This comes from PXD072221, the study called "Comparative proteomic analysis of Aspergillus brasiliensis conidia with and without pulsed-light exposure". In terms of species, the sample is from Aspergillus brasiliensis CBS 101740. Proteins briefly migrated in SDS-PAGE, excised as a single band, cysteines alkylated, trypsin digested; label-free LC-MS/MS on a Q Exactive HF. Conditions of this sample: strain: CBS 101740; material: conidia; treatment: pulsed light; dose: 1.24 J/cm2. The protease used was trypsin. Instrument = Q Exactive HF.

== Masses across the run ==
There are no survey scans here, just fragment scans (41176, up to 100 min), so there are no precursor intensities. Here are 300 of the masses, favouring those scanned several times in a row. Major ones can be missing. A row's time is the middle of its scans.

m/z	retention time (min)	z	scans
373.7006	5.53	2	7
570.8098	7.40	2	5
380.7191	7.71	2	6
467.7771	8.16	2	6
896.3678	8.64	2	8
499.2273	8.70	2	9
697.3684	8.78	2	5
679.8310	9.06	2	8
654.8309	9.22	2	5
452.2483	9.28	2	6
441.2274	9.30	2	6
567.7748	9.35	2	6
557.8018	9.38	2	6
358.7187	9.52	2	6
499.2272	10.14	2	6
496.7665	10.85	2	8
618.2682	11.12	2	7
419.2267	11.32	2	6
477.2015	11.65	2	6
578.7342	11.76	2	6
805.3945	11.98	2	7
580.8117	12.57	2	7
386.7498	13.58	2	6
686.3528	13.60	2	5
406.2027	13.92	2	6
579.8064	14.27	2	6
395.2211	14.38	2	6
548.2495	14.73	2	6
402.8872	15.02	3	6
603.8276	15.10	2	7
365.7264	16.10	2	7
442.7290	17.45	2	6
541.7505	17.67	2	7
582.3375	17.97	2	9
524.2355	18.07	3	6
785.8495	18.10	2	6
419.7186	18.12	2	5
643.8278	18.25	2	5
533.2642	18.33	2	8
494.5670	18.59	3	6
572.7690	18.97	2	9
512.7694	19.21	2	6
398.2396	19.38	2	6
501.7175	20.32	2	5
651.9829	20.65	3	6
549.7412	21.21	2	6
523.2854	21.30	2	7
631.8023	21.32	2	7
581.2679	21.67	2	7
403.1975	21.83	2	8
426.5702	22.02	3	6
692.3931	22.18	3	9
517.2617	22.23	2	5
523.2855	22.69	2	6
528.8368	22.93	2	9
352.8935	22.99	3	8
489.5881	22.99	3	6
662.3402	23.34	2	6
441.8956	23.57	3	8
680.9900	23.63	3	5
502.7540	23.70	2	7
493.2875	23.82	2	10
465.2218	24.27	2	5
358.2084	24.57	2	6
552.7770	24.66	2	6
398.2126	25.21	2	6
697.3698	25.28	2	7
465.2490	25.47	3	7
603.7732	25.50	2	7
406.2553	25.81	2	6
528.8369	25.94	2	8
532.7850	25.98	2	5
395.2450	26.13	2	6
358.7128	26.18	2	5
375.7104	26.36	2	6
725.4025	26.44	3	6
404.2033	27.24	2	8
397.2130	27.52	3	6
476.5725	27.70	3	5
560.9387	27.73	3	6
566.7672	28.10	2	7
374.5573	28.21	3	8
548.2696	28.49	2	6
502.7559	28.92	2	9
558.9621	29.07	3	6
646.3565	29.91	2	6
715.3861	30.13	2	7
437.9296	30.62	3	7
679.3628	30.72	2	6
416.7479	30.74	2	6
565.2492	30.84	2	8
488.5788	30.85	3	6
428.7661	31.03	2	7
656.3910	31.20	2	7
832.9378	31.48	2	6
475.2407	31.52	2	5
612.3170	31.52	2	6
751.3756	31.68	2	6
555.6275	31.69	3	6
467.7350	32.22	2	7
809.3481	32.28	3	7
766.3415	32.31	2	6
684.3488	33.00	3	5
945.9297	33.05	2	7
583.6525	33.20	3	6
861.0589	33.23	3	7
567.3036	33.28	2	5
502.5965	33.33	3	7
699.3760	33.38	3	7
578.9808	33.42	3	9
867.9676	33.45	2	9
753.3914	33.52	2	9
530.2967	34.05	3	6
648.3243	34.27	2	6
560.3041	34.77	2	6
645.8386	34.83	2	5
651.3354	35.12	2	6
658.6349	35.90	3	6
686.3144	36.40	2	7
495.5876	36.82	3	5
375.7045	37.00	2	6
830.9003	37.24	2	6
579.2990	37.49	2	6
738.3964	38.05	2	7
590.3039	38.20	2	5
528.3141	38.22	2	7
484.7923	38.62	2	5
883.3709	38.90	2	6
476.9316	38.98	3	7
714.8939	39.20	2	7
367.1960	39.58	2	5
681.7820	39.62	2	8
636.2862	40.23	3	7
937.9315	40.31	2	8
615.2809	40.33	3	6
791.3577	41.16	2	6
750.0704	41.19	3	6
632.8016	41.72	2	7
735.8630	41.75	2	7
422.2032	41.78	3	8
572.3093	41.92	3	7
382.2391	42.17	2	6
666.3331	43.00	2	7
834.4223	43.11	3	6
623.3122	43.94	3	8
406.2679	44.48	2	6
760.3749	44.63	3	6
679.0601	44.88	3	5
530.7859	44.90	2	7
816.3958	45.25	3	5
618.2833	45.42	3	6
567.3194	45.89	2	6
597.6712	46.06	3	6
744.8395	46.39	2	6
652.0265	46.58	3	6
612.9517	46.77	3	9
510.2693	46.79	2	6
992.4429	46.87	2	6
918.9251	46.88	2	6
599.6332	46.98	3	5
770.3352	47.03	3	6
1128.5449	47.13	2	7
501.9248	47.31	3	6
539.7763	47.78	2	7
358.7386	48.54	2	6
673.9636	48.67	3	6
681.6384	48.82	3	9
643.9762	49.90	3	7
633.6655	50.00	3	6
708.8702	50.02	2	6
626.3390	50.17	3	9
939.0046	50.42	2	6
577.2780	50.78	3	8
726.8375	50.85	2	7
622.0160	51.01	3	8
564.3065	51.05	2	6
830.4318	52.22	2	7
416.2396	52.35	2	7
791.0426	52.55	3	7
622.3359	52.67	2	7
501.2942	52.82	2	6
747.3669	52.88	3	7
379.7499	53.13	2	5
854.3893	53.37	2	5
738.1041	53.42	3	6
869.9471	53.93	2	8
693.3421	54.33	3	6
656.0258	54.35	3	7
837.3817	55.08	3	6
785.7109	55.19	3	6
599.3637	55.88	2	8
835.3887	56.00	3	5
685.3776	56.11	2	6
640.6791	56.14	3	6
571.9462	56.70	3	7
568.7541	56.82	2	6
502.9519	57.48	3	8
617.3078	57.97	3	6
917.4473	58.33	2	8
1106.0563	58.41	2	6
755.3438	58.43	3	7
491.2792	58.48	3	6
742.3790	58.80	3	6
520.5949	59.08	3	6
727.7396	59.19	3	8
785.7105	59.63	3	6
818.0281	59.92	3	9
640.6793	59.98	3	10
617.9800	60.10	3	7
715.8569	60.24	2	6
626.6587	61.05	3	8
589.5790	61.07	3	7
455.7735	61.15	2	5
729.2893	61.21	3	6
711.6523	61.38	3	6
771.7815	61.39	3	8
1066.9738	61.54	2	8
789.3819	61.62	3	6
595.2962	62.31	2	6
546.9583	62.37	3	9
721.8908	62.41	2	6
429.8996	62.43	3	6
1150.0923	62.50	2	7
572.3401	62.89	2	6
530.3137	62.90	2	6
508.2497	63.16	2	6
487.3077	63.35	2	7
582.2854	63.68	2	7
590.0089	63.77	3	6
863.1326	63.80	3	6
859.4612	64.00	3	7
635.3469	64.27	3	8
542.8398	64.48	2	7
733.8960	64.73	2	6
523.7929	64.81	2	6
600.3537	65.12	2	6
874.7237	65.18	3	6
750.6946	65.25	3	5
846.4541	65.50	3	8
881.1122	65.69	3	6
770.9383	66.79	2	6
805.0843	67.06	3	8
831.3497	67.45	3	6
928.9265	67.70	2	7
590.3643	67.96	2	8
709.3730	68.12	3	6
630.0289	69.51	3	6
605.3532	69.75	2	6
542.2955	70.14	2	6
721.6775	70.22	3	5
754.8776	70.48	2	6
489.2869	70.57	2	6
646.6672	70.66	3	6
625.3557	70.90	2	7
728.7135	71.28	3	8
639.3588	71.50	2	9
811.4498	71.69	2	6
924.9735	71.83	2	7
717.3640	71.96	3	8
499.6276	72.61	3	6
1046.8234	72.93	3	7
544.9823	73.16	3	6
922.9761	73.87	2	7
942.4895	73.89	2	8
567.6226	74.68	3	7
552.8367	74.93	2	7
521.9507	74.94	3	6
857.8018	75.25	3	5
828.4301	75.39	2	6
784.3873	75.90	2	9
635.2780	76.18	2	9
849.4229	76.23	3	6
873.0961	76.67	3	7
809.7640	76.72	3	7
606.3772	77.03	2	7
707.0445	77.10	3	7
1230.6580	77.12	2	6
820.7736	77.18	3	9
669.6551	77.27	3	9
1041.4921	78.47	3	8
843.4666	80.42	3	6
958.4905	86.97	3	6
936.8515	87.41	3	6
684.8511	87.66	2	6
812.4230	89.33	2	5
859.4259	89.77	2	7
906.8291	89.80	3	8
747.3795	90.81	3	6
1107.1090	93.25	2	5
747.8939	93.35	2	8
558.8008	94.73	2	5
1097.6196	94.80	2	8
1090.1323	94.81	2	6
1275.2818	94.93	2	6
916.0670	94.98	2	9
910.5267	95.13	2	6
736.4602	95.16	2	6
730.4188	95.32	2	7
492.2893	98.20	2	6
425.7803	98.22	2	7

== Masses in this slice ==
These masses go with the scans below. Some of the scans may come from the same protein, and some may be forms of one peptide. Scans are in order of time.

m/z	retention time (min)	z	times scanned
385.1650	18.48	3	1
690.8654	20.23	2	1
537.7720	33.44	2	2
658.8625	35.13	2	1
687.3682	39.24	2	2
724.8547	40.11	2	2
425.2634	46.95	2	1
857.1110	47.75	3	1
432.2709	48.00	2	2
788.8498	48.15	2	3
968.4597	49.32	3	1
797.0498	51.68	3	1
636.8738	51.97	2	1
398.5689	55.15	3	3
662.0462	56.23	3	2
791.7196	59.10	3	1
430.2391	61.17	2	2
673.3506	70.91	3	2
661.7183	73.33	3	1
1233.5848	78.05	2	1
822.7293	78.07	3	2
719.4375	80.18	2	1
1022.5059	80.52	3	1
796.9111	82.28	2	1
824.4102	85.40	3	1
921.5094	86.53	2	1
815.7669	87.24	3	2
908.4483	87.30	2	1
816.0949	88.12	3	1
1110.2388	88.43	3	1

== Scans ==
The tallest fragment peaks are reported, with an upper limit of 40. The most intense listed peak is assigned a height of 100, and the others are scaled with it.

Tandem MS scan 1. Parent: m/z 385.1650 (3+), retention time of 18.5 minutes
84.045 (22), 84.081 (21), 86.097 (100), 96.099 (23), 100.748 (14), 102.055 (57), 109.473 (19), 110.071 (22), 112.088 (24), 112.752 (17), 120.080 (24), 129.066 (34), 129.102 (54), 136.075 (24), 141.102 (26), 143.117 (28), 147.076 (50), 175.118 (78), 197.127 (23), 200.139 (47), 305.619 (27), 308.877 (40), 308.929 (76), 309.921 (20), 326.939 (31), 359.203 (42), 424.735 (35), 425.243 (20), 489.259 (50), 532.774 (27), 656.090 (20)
Potential peptides: unidentified

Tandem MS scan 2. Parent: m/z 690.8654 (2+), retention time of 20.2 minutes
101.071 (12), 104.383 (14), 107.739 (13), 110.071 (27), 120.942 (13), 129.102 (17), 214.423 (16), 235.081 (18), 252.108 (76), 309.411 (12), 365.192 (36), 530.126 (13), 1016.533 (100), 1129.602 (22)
Potential peptides: {"NHLPSTTSTPGLR": "60%"}
Source protein: Glycylpeptide N-tetradecanoyltransferase (ASPBRDRAFT_127712, A0A1L9UHW5), if the peptide is right
Matched peaks:
1016.53,y(10)
1129.60,y(11)
252.11,b(2)
365.19,b(3)
235.08,b(2)-NH3
110.07,imm(H)

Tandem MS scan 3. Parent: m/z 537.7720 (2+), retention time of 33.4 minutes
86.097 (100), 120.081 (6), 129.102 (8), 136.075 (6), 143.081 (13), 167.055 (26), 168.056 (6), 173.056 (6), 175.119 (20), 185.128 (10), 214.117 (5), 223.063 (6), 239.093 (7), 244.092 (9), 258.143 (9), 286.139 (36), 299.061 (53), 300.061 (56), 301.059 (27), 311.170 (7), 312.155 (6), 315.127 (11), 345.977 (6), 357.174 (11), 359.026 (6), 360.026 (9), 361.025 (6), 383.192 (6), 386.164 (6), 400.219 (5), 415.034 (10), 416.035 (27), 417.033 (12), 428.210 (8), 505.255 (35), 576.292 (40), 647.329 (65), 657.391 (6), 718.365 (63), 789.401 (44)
Potential peptides: {"GDIAAAAGC(cam)LR": "99%"}
Source protein: Aldehyde dehydrogenase (ASPBRDRAFT_194438, A0A1L9UPC5)
Matched peaks:
175.12,y(1)
505.26,y(4)
576.29,y(5)
647.33,y(6)
718.37,y(7)
789.40,y(8)
173.06,b(2)
286.14,b(3)
357.17,b(4)
428.21,b(5)
258.14,a(3)
400.22,a(5)
143.08,internal-AA
185.13,internal-IA
214.12,internal-AAA
86.10,imm(L/I)

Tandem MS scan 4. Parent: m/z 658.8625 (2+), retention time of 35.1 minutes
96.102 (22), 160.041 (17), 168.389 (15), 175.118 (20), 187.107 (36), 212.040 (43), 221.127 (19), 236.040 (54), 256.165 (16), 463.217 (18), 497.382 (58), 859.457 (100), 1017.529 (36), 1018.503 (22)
Potential peptides: {"SVIGTPGTGTASLR": "90%"}
Source protein: Nuclear pore protein (ASPBRDRAFT_35918, A0A1L9UYV9)
Matched peaks:
175.12,y(1)
859.46,y(9)
1017.53,y(11)
187.11,b(2)

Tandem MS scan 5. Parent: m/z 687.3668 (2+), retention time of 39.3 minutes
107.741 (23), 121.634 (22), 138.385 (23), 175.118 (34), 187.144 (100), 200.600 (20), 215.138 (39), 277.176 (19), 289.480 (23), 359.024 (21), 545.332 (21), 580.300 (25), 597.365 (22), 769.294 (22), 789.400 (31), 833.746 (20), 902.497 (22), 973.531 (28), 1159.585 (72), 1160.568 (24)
Potential peptides: {"TIADALEDKEIR": "99%"}
Source protein: Mannitol-1-phosphate 5-dehydrogenase (ASPBRDRAFT_117349, A0A1L9UX80)
Matched peaks:
175.12,y(1)
545.33,y(4)
789.40,y(6)
902.50,y(7)
973.53,y(8)
1159.59,y(10)
580.30,y(10)++
215.14,b(2)
187.14,a(2)

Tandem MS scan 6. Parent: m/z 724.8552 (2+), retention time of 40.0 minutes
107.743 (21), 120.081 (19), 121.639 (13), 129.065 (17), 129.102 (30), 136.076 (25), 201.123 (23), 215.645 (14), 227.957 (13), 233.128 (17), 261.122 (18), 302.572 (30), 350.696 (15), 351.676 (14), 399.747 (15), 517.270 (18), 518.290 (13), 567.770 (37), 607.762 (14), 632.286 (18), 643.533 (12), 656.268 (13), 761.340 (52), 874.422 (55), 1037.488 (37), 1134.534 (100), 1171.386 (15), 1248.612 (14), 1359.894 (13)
Potential peptides: {"ISNPYLEDNVER": "99%"}
Source protein: Mannitol-1-phosphate 5-dehydrogenase (ASPBRDRAFT_117349, A0A1L9UX80)
Matched peaks:
517.27,y(4)
761.34,y(6)
874.42,y(7)
1037.49,y(8)
1134.53,y(9)
567.77,y(9)++
201.12,b(2)
233.13,internal-PY-CO
261.12,internal-PY
136.08,imm(Y)

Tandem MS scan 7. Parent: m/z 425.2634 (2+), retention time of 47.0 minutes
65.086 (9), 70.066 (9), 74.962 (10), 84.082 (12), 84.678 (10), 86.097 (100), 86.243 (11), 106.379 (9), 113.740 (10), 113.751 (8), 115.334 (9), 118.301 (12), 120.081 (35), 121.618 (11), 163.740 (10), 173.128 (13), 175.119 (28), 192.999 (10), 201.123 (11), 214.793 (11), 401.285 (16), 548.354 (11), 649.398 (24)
Potential peptides: {"LSTFIIR": "98%"}
Source protein: W2 domain-containing protein (ASPBRDRAFT_136036, A0A1L9U6M1)
Matched peaks:
175.12,y(1)
401.29,y(3)
548.35,y(4)
649.40,y(5)
201.12,b(2)
173.13,a(2)
86.10,imm(L/I)
120.08,imm(F)

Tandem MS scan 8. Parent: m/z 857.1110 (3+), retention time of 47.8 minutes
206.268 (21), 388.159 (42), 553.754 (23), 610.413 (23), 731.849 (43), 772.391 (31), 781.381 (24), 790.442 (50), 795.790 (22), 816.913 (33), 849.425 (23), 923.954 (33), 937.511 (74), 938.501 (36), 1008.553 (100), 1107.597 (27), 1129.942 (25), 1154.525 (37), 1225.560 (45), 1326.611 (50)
Potential peptides: {"VAGSAISHHMDIDKVAFTGSTLVGR": "60%"}
Source protein: Aldehyde dehydrogenase (ASPBRDRAFT_194438, A0A1L9UPC5), if the peptide is right
Matched peaks:
790.44,y(8)
937.51,y(9)
1008.55,y(10)
1107.60,y(11)
553.75,b(11)++
731.85,b(14)++
781.38,b(15)++
816.91,b(16)++
772.39,b(15)-H2O++

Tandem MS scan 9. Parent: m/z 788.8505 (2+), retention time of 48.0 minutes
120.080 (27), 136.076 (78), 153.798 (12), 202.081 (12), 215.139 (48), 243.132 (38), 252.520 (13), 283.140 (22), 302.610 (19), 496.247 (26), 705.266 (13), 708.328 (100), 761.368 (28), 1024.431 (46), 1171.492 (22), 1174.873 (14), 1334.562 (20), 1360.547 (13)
Potential peptides: {"EIYFSNDPDYTGR": "90%"}
Source protein: Glutathione S-transferase omega-like 2 (ASPBRDRAFT_59296, A0A1L9U5A7)
Matched peaks:
496.25,y(4)
708.33,y(6)
1024.43,y(9)
1171.49,y(10)
1334.56,y(11)
243.13,b(2)
215.14,a(2)
202.08,internal-SN
120.08,imm(F)
136.08,imm(Y)

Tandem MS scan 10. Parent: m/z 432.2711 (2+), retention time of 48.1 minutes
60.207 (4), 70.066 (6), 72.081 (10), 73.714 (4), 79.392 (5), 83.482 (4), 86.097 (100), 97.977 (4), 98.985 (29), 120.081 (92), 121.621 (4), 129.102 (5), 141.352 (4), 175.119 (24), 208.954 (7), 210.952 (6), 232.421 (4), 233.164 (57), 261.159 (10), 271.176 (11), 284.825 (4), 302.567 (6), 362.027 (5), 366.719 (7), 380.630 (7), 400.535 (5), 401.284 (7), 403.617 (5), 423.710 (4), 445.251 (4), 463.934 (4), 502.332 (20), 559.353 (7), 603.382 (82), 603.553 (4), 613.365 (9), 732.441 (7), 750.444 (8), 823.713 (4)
Potential peptides: {"LFTTIIR": "99%"}
Source protein: Glutathione S-transferase omega-like 2 (ASPBRDRAFT_59296, A0A1L9U5A7)
Matched peaks:
175.12,y(1)
401.28,y(3)
502.33,y(4)
603.38,y(5)
750.44,y(6)
261.16,b(2)
271.18,y(2)-NH3
732.44,y(6)-H2O
366.72,y(6)-H2O++
445.25,b(4)-H2O
233.16,a(2)
86.10,imm(L/I)
120.08,imm(F)

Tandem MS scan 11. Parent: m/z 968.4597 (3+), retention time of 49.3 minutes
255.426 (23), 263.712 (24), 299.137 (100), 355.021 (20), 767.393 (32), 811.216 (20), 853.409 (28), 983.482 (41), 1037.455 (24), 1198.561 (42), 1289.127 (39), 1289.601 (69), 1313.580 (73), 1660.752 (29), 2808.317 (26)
Potential peptides: {"YYGGWADKIHGQTIDTNSETLNYTR": "60%"}
Source protein: Aldehyde dehydrogenase (ASPBRDRAFT_194438, A0A1L9UPC5), if the peptide is right
Matched peaks:
767.39,y(6)
983.48,y(8)
1198.56,y(10)
1313.58,y(11)
1289.13,y(23)++
853.41,b(15)++
1037.46,b(9)-NH3
299.14,a(2)

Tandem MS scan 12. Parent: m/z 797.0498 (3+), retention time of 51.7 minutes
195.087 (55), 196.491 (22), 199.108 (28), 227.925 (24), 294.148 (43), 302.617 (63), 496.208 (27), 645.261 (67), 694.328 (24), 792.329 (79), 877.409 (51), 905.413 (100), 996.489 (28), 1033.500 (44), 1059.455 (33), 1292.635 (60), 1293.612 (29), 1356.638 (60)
Potential peptides: {"HGTEGYFIKPTVFTDVTSDM(ox)K": "90%"}
Source protein: Aldehyde dehydrogenase (ASPBRDRAFT_194438, A0A1L9UPC5)
Matched peaks:
294.15,y(2)
496.21,y(4)
1059.46,y(9)
1356.64,y(12)
195.09,b(2)
645.26,b(6)
792.33,b(7)
905.41,b(8)
1033.50,b(9)
1292.64,y(12)-CH4SO
199.11,internal-PT

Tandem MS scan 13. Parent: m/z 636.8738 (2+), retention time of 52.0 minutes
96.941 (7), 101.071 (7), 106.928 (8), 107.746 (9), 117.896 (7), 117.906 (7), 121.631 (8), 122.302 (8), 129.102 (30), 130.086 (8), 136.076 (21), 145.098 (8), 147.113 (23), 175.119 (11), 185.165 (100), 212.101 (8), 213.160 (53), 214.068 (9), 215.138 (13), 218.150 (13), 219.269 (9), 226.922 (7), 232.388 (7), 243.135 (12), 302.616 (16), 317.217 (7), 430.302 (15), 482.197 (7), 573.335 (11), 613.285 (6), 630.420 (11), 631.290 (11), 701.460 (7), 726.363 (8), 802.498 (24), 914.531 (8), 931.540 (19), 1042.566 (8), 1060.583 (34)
Potential peptides: {"VLEETASLIVAK": "99%"}
Source protein: Mannitol-1-phosphate 5-dehydrogenase (ASPBRDRAFT_117349, A0A1L9UX80)
Matched peaks:
147.11,y(1)
218.15,y(2)
317.22,y(3)
430.30,y(4)
630.42,y(6)
701.46,y(7)
802.50,y(8)
931.54,y(9)
1060.58,y(10)
213.16,b(2)
129.10,y(1)-H2O
130.09,y(1)-NH3
914.53,y(9)-NH3
1042.57,y(10)-H2O
185.17,a(2)
215.14,internal-LE-CO
243.14,internal-LE

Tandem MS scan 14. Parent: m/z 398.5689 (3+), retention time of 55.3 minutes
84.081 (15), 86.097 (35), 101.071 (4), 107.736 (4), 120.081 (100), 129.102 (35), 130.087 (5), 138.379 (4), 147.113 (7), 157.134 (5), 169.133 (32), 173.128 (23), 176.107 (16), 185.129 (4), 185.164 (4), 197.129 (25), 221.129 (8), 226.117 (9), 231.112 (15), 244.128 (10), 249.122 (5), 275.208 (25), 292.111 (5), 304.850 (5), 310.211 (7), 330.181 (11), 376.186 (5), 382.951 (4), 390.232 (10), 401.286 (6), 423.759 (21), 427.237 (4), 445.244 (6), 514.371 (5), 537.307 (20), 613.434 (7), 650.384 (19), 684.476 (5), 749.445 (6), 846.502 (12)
Potential peptides: {"FTVPVLFDKK": "99%"}
Source protein: Glutathione S-transferase omega-like 2 (ASPBRDRAFT_59296, A0A1L9U5A7)
Matched peaks:
147.11,y(1)
275.21,y(2)
390.23,y(3)
537.31,y(4)
650.38,y(5)
749.45,y(6)
846.50,y(7)
423.76,y(7)++
249.12,b(2)
445.24,b(4)
129.10,y(1)-H2O
130.09,y(1)-NH3
231.11,b(2)-H2O
330.18,b(3)-H2O
427.24,b(4)-H2O
221.13,a(2)
169.13,internal-VP-CO
197.13,internal-VP
244.13,internal-DK
310.21,internal-PVL
376.19,internal-LFD
84.08,imm(K-NH3)
86.10,imm(L/I)
120.08,imm(F)

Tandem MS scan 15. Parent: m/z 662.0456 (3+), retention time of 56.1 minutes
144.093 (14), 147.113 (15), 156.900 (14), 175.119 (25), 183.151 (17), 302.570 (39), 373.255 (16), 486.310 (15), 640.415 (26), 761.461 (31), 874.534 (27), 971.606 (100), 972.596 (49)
Potential peptides: {"KAGEDVGEKVPLQLFVVR": "90%"}
Source protein: aspartyl aminopeptidase (ASPBRDRAFT_116002, A0A1L9UVG8)
Matched peaks:
175.12,y(1)
373.26,y(3)
761.46,y(6)
874.53,y(7)
971.61,y(8)
486.31,y(8)++

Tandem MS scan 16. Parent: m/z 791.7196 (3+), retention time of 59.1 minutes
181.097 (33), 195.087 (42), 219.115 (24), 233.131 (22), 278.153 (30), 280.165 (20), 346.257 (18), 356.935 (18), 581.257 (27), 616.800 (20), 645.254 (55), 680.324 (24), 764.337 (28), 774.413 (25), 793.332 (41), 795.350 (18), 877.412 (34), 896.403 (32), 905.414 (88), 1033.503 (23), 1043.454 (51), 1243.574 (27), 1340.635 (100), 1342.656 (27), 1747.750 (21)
Compared with scan 12, the neutral mass is about 15.99 Da lighter. The peaks in common include scan 12's b(2), b(6), b(8) and b(9). Moved by the same mass: scan 12's y(2) to 278.15, y(9) to 1043.45, y(12) to 1340.64.
Potential peptides: {"HGTEGYFIKPTVFTDVTSDMK": "99%"}
Source protein: Aldehyde dehydrogenase (ASPBRDRAFT_194438, A0A1L9UPC5)
Matched peaks:
278.15,y(2)
581.26,y(5)
680.32,y(6)
795.35,y(7)
896.40,y(8)
1043.45,y(9)
1243.57,y(11)
1340.64,y(12)
195.09,b(2)
645.25,b(6)
905.41,b(8)
1033.50,b(9)
877.41,a(8)

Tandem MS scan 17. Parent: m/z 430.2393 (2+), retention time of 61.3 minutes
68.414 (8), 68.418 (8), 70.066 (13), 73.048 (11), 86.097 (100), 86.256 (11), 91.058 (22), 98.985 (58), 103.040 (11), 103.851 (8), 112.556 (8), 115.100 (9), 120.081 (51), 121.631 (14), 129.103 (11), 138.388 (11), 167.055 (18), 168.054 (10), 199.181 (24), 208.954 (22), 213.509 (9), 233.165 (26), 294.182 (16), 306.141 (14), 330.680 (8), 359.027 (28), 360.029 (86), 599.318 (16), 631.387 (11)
Potential peptides: {"LFTGFFK": "80%"}
Source protein: aspartyl aminopeptidase (ASPBRDRAFT_116002, A0A1L9UVG8), if the peptide is right
Matched peaks:
294.18,y(2)
599.32,y(5)
129.10,y(1)-H2O
233.17,a(2)
86.10,imm(L/I)
120.08,imm(F)

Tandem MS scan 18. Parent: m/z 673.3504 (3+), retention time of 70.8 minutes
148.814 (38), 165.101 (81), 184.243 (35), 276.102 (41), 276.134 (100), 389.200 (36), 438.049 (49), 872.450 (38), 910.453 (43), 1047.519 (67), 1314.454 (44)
Potential peptides: {"FQIPGVESIHFVDTTTAR": "60%"}
Source protein: Zinc metalloprotease (ASPBRDRAFT_31025, A0A1L9UI68), if the peptide is right
Matched peaks:
910.45,y(8)
1047.52,y(9)
276.13,b(2)
165.10,y(3)-H2O++

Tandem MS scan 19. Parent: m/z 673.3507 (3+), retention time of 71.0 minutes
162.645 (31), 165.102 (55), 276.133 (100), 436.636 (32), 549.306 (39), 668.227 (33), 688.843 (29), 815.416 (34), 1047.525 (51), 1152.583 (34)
Potential peptides: {"FQIPGVESIHFVDTTTAR": "90%"}
Source protein: Zinc metalloprotease (ASPBRDRAFT_31025, A0A1L9UI68)
Matched peaks:
549.31,y(5)
1047.53,y(9)
688.84,y(12)++
815.42,y(15)++
276.13,b(2)
165.10,y(3)-H2O++

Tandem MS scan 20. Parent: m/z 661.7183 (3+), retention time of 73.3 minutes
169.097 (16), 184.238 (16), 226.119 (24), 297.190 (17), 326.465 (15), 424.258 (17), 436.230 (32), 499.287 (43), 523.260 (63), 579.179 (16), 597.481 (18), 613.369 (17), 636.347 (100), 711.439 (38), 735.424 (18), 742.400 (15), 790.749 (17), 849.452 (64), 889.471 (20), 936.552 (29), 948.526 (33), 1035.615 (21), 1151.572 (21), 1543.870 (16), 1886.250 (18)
Potential peptides: {"LVKEAGIPAGVVNVISGFGR": "90%"}
Source protein: Aldehyde dehydrogenase (ASPBRDRAFT_194438, A0A1L9UPC5)
Matched peaks:
436.23,y(4)
523.26,y(5)
636.35,y(6)
849.45,y(8)
948.53,y(9)
711.44,b(7)
936.55,b(10)
1035.62,b(11)
169.10,internal-PA
226.12,internal-PAG
424.26,internal-PAGVV

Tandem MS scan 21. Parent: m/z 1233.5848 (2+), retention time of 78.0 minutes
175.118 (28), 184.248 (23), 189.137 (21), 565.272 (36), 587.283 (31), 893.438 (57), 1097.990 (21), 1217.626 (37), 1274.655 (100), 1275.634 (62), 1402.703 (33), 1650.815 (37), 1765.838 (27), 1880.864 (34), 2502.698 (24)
Potential peptides: {"VGDPFANDTFQGPQVSQLQFDR": "90%"}
Source protein: Aldehyde dehydrogenase (ASPBRDRAFT_194438, A0A1L9UPC5)
Matched peaks:
175.12,y(1)
565.27,y(4)
893.44,y(7)
1217.63,y(10)
1274.66,y(11)
1402.70,y(12)
1650.82,y(14)
1765.84,y(15)
587.28,b(6)

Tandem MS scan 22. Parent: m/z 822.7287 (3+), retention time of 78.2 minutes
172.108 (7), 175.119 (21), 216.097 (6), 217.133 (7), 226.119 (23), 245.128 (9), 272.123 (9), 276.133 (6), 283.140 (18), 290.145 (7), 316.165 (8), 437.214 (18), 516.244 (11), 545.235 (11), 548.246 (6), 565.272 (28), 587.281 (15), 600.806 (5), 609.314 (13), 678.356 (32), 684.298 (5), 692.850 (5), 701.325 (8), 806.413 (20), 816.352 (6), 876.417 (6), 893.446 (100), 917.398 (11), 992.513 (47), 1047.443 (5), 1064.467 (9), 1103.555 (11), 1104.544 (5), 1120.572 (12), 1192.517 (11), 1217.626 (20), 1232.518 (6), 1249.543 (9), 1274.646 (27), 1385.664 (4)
Same neutral mass as scan 21, in a different charge state and at about the same time. The peaks in common include scan 21's b(6), y(1), y(4), y(7), y(10) and y(11).
Potential peptides: {"VGDPFANDTFQGPQVSQLQFDR": "99%"}
Source protein: Aldehyde dehydrogenase (ASPBRDRAFT_194438, A0A1L9UPC5)
Matched peaks:
175.12,y(1)
290.15,y(2)
437.21,y(3)
565.27,y(4)
283.14,y(4)++
678.36,y(5)
806.41,y(6)
893.45,y(7)
992.51,y(8)
1120.57,y(9)
1217.63,y(10)
609.31,y(10)++
1274.65,y(11)
272.12,b(3)
516.24,b(5)
587.28,b(6)
701.33,b(7)
816.35,b(8)
917.40,b(9)
1064.47,b(10)
1192.52,b(11)
1249.54,b(12)
548.25,y(4)-NH3
876.42,y(7)-NH3
1103.56,y(9)-NH3
600.81,y(10)-NH3++
692.85,y(12)-H2O++
684.30,b(7)-NH3
1047.44,b(10)-NH3
1232.52,b(12)-NH3
216.10,internal-SQ
217.13,internal-PF-CO
226.12,internal-PQ
245.13,internal-PF
276.13,internal-FQ
316.17,internal-PFA
545.24,internal-PFAND

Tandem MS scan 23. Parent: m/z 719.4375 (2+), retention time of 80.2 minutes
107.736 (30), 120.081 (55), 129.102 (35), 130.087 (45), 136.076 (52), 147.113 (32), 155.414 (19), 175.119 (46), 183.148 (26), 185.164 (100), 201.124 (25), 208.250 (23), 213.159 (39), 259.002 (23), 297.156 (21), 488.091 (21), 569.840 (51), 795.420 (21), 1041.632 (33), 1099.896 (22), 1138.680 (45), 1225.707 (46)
Potential peptides: {"VISPAQQLLEVIK": "90%"}
Source protein: SH3 domain-containing protein (ASPBRDRAFT_182487, A0A1L9UCU0)
Matched peaks:
147.11,y(1)
1041.63,y(9)
1138.68,y(10)
569.84,y(10)++
1225.71,y(11)
213.16,b(2)
129.10,y(1)-H2O
130.09,y(1)-NH3
185.16,a(2)
201.12,internal-IS
297.16,internal-PAQ

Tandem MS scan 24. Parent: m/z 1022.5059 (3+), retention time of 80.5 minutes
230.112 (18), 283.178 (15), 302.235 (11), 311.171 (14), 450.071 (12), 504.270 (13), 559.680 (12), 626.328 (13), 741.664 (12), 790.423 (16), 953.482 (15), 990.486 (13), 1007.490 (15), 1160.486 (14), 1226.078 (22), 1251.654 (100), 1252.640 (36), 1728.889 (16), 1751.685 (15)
Potential peptides: {"AGTVWVNSYNMLSYQVPFGGFKESGIGR at M+1": "60%"}
Source protein: Aldehyde dehydrogenase (ASPBRDRAFT_194438, A0A1L9UPC5), if the peptide is right
Matched peaks:
504.27,y(10)++
1251.65,y(12)
626.33,y(12)++
1728.89,y(16)
1226.08,y(22)++
230.11,b(3)
990.49,y(10)-NH3
311.17,b(4)-H2O

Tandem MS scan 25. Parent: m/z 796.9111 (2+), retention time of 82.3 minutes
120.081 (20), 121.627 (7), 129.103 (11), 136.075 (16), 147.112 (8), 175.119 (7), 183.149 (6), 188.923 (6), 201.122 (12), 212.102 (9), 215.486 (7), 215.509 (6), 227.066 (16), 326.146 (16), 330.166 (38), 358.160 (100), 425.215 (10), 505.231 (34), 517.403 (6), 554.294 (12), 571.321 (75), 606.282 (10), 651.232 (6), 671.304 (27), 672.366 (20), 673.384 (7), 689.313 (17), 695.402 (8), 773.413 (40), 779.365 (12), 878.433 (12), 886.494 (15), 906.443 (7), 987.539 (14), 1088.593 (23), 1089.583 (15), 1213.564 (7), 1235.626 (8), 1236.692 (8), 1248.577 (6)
Potential peptides: {"(ac)-SDLFTTITTPNNVK": "99%"}
Source protein: Aldehyde dehydrogenase (ASPBRDRAFT_194438, A0A1L9UPC5)
Matched peaks:
147.11,y(1)
571.32,y(5)
672.37,y(6)
773.41,y(7)
886.49,y(8)
987.54,y(9)
1088.59,y(10)
358.16,b(3)
505.23,b(4)
606.28,b(5)
129.10,y(1)-H2O
554.29,y(5)-NH3
227.07,b(2)-H2O
689.31,b(6)-H2O
330.17,a(3)
212.10,internal-PN
326.15,internal-PNN
425.22,internal-PNNV
120.08,imm(F)

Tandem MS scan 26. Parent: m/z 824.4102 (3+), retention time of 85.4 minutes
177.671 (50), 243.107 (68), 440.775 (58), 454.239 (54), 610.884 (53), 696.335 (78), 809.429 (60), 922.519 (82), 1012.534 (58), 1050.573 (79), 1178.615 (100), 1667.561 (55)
Potential peptides: {"NQFEAQYNNAIQQLLYNFPR": "90%"}
Source protein: Glutathione S-transferase omega-like 2 (ASPBRDRAFT_59296, A0A1L9U5A7)
Matched peaks:
696.34,y(5)
809.43,y(6)
922.52,y(7)
1050.57,y(8)
1178.62,y(9)
243.11,b(2)

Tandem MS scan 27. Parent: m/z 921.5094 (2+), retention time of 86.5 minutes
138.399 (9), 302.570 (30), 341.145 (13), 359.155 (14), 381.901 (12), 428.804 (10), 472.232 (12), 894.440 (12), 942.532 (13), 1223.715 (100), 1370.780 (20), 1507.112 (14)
Potential peptides: {"ETQLFPIAGLVAAELNR": "90%"}
Source protein: aspartyl aminopeptidase (ASPBRDRAFT_116002, A0A1L9UVG8)
Matched peaks:
942.53,y(9)
1223.72,y(12)
1370.78,y(13)
359.16,b(3)
472.23,b(4)
341.15,b(3)-H2O

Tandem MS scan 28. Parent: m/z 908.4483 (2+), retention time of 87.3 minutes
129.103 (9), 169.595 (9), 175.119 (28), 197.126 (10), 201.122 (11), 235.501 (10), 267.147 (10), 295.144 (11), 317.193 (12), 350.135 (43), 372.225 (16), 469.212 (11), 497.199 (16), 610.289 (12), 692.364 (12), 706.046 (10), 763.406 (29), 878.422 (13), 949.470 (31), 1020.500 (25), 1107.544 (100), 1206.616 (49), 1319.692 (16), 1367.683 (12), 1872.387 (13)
Potential peptides: {"SDFFLVSAADAFVEAAR": "99%"}
Source protein: Eukaryotic translation initiation factor 3 subunit E (INT6, A0A1L9UX28)
Matched peaks:
175.12,y(1)
317.19,y(3)
692.36,y(6)
763.41,y(7)
878.42,y(8)
949.47,y(9)
1020.50,y(10)
1107.54,y(11)
1206.62,y(12)
1319.69,y(13)
350.14,b(3)
497.20,b(4)
610.29,b(5)
267.15,internal-FF-CO
295.14,internal-FF

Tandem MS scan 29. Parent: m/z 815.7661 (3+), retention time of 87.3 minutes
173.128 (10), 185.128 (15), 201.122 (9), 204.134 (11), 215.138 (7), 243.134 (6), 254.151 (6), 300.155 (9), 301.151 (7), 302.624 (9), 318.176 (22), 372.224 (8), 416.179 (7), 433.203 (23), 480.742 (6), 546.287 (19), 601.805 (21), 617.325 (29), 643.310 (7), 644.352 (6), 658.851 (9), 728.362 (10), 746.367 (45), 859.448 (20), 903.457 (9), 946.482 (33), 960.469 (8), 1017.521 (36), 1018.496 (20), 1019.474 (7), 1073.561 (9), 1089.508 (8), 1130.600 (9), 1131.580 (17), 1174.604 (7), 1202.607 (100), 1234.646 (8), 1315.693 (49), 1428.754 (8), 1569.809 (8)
Potential peptides: {"LADLFERDLEILASIEALDNGK": "99%"}
Source protein: Aldehyde dehydrogenase (ASPBRDRAFT_194438, A0A1L9UPC5)
Matched peaks:
204.13,y(2)
318.18,y(3)
433.20,y(4)
546.29,y(5)
617.33,y(6)
746.37,y(7)
859.45,y(8)
946.48,y(9)
1017.52,y(10)
1130.60,y(11)
185.13,b(2)
300.16,b(3)
960.47,b(8)
480.74,b(8)++
1073.56,b(9)
1202.61,b(10)
601.81,b(10)++
1315.69,b(11)
1428.75,b(12)
301.15,y(3)-NH3
416.18,y(4)-NH3
728.36,y(7)-H2O
1569.81,b(14)-NH3
1174.60,a(10)
173.13,internal-SI-CO
201.12,internal-SI
215.14,internal-LE-CO
243.13,internal-LE

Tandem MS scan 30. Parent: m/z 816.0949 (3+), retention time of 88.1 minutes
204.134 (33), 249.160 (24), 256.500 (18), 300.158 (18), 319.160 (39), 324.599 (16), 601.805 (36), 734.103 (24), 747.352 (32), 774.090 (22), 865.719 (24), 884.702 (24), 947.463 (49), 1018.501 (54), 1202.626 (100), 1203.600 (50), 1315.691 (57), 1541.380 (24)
Against scan 29, this peptide measures about 0.99 Da heavier. Shared peaks include that scan's b(3), b(10)++, b(11) and y(2). Shifted by that mass: scan 29's y(3) to 319.16, y(7) to 747.35, y(9) to 947.46, y(10) to 1018.50.
Potential peptides: {"LADLFERDLEILASIEALDN(deam)GK": "90%"}
Source protein: Aldehyde dehydrogenase (ASPBRDRAFT_194438, A0A1L9UPC5)
Matched peaks:
204.13,y(2)
319.16,y(3)
747.35,y(7)
947.46,y(9)
1018.50,y(10)
300.16,b(3)
601.81,b(10)++
1315.69,b(11)

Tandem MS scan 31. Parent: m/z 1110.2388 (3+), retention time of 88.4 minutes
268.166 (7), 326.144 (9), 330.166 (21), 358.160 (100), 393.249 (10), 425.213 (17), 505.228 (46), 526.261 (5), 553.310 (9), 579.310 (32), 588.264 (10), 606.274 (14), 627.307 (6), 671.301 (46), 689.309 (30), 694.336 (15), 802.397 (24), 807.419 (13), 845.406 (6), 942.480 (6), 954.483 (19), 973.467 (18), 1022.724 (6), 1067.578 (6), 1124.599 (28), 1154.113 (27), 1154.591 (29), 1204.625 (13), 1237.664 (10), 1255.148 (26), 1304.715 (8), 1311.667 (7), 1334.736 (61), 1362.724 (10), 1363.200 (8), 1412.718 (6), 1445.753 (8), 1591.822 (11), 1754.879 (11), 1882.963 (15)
Compared with scan 25, this peptide measures about 1735.89 Da heavier. Shared peaks include that scan's b(3), b(4) and b(5). Shifted by that mass: scan 25's y(1) to 1882.96 (y(16) here).
Potential peptides: {"(ac)-SDLFTTITTPNNVKYEQPLGLFIDGEFVK": "99%"}
Source protein: Aldehyde dehydrogenase (ASPBRDRAFT_194438, A0A1L9UPC5)
Matched peaks:
393.25,y(3)
579.31,y(5)
694.34,y(6)
807.42,y(7)
954.48,y(8)
1067.58,y(9)
1124.60,y(10)
1237.66,y(11)
1334.74,y(12)
1591.82,y(14)
1754.88,y(15)
1882.96,y(16)
1154.11,y(20)++
1204.63,y(21)++
1255.15,y(22)++
1412.72,y(25)++
358.16,b(3)
505.23,b(4)
606.27,b(5)
1445.75,y(13)-NH3
588.26,b(5)-H2O
689.31,b(6)-H2O
802.40,b(7)-H2O
330.17,a(3)
268.17,internal-PLG
326.14,internal-PNN
425.21,internal-PNNV
553.31,internal-PNNVK

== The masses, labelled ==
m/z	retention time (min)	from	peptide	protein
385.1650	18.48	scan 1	not assigned	-
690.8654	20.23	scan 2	NHLPSTTSTPGLR (uncertain)	Glycylpeptide N-tetradecanoyltransferase (A0A1L9UHW5), if the peptide is right
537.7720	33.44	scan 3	GDIAAAAGC(cam)LR	Aldehyde dehydrogenase (A0A1L9UPC5)
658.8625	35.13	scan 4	SVIGTPGTGTASLR	Nuclear pore protein (A0A1L9UYV9)
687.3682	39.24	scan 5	TIADALEDKEIR	Mannitol-1-phosphate 5-dehydrogenase (A0A1L9UX80)
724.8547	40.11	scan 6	ISNPYLEDNVER	Mannitol-1-phosphate 5-dehydrogenase (A0A1L9UX80)
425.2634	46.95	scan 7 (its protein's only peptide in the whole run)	LSTFIIR	W2 domain-containing protein (A0A1L9U6M1) (rests on one peptide)
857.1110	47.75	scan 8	VAGSAISHHMDIDKVAFTGSTLVGR (uncertain)	Aldehyde dehydrogenase (A0A1L9UPC5), if the peptide is right
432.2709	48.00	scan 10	LFTTIIR	Glutathione S-transferase omega-like 2 (A0A1L9U5A7)
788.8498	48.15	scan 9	EIYFSNDPDYTGR	Glutathione S-transferase omega-like 2 (A0A1L9U5A7)
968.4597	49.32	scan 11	YYGGWADKIHGQTIDTNSETLNYTR (uncertain)	Aldehyde dehydrogenase (A0A1L9UPC5), if the peptide is right
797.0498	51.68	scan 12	HGTEGYFIKPTVFTDVTSDM(ox)K	Aldehyde dehydrogenase (A0A1L9UPC5)
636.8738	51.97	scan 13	VLEETASLIVAK	Mannitol-1-phosphate 5-dehydrogenase (A0A1L9UX80)
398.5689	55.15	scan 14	FTVPVLFDKK	Glutathione S-transferase omega-like 2 (A0A1L9U5A7)
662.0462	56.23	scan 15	KAGEDVGEKVPLQLFVVR	aspartyl aminopeptidase (A0A1L9UVG8)
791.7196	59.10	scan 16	HGTEGYFIKPTVFTDVTSDMK	Aldehyde dehydrogenase (A0A1L9UPC5)
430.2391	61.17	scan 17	LFTGFFK (uncertain)	aspartyl aminopeptidase (A0A1L9UVG8), if the peptide is right
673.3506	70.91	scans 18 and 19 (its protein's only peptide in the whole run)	FQIPGVESIHFVDTTTAR	Zinc metalloprotease (A0A1L9UI68) (rests on one peptide)
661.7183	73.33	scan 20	LVKEAGIPAGVVNVISGFGR	Aldehyde dehydrogenase (A0A1L9UPC5)
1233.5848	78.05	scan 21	VGDPFANDTFQGPQVSQLQFDR	Aldehyde dehydrogenase (A0A1L9UPC5)
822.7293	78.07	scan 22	VGDPFANDTFQGPQVSQLQFDR	Aldehyde dehydrogenase (A0A1L9UPC5)
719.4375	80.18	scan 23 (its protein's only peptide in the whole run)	VISPAQQLLEVIK	SH3 domain-containing protein (A0A1L9UCU0) (rests on one peptide)
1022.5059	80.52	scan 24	AGTVWVNSYNMLSYQVPFGGFKESGIGR at M+1 (uncertain)	Aldehyde dehydrogenase (A0A1L9UPC5), if the peptide is right
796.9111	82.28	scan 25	(ac)-SDLFTTITTPNNVK	Aldehyde dehydrogenase (A0A1L9UPC5)
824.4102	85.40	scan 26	NQFEAQYNNAIQQLLYNFPR	Glutathione S-transferase omega-like 2 (A0A1L9U5A7)
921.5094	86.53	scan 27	ETQLFPIAGLVAAELNR	aspartyl aminopeptidase (A0A1L9UVG8)
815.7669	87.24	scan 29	LADLFERDLEILASIEALDNGK	Aldehyde dehydrogenase (A0A1L9UPC5)
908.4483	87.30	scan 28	SDFFLVSAADAFVEAAR	INT6
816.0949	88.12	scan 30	LADLFERDLEILASIEALDN(deam)GK	Aldehyde dehydrogenase (A0A1L9UPC5)
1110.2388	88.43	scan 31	(ac)-SDLFTTITTPNNVKYEQPLGLFIDGEFVK	Aldehyde dehydrogenase (A0A1L9UPC5)

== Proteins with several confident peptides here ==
- Scans 3, 12, 16, 20, 21, 22, 25, 29, 30 and 31: 7 peptides of Aldehyde dehydrogenase (ASPBRDRAFT_194438, A0A1L9UPC5). These scans cover residues 2-30, 89-110, 117-127, 204-223, 328-349 and 371-391 of its 497 residues. Scans 8, 11 and 24 may belong here too.
- Scans 5, 6 and 13: 3 peptides of Mannitol-1-phosphate 5-dehydrogenase (ASPBRDRAFT_117349, A0A1L9UX80). These scans cover residues 235-246, 252-263 and 282-293 of its 388 residues.
- Scans 9, 10, 14 and 26: 4 peptides of Glutathione S-transferase omega-like 2 (ASPBRDRAFT_59296, A0A1L9U5A7). These scans cover residues 679-698, 1227-1249 and 1357-1363 of its 1447 residues.
- Scans 15 and 27: 2 peptides of aspartyl aminopeptidase (ASPBRDRAFT_116002, A0A1L9UVG8). These scans cover residues 178-194 and 414-431 of its 498 residues. Scan 17 may belong here too.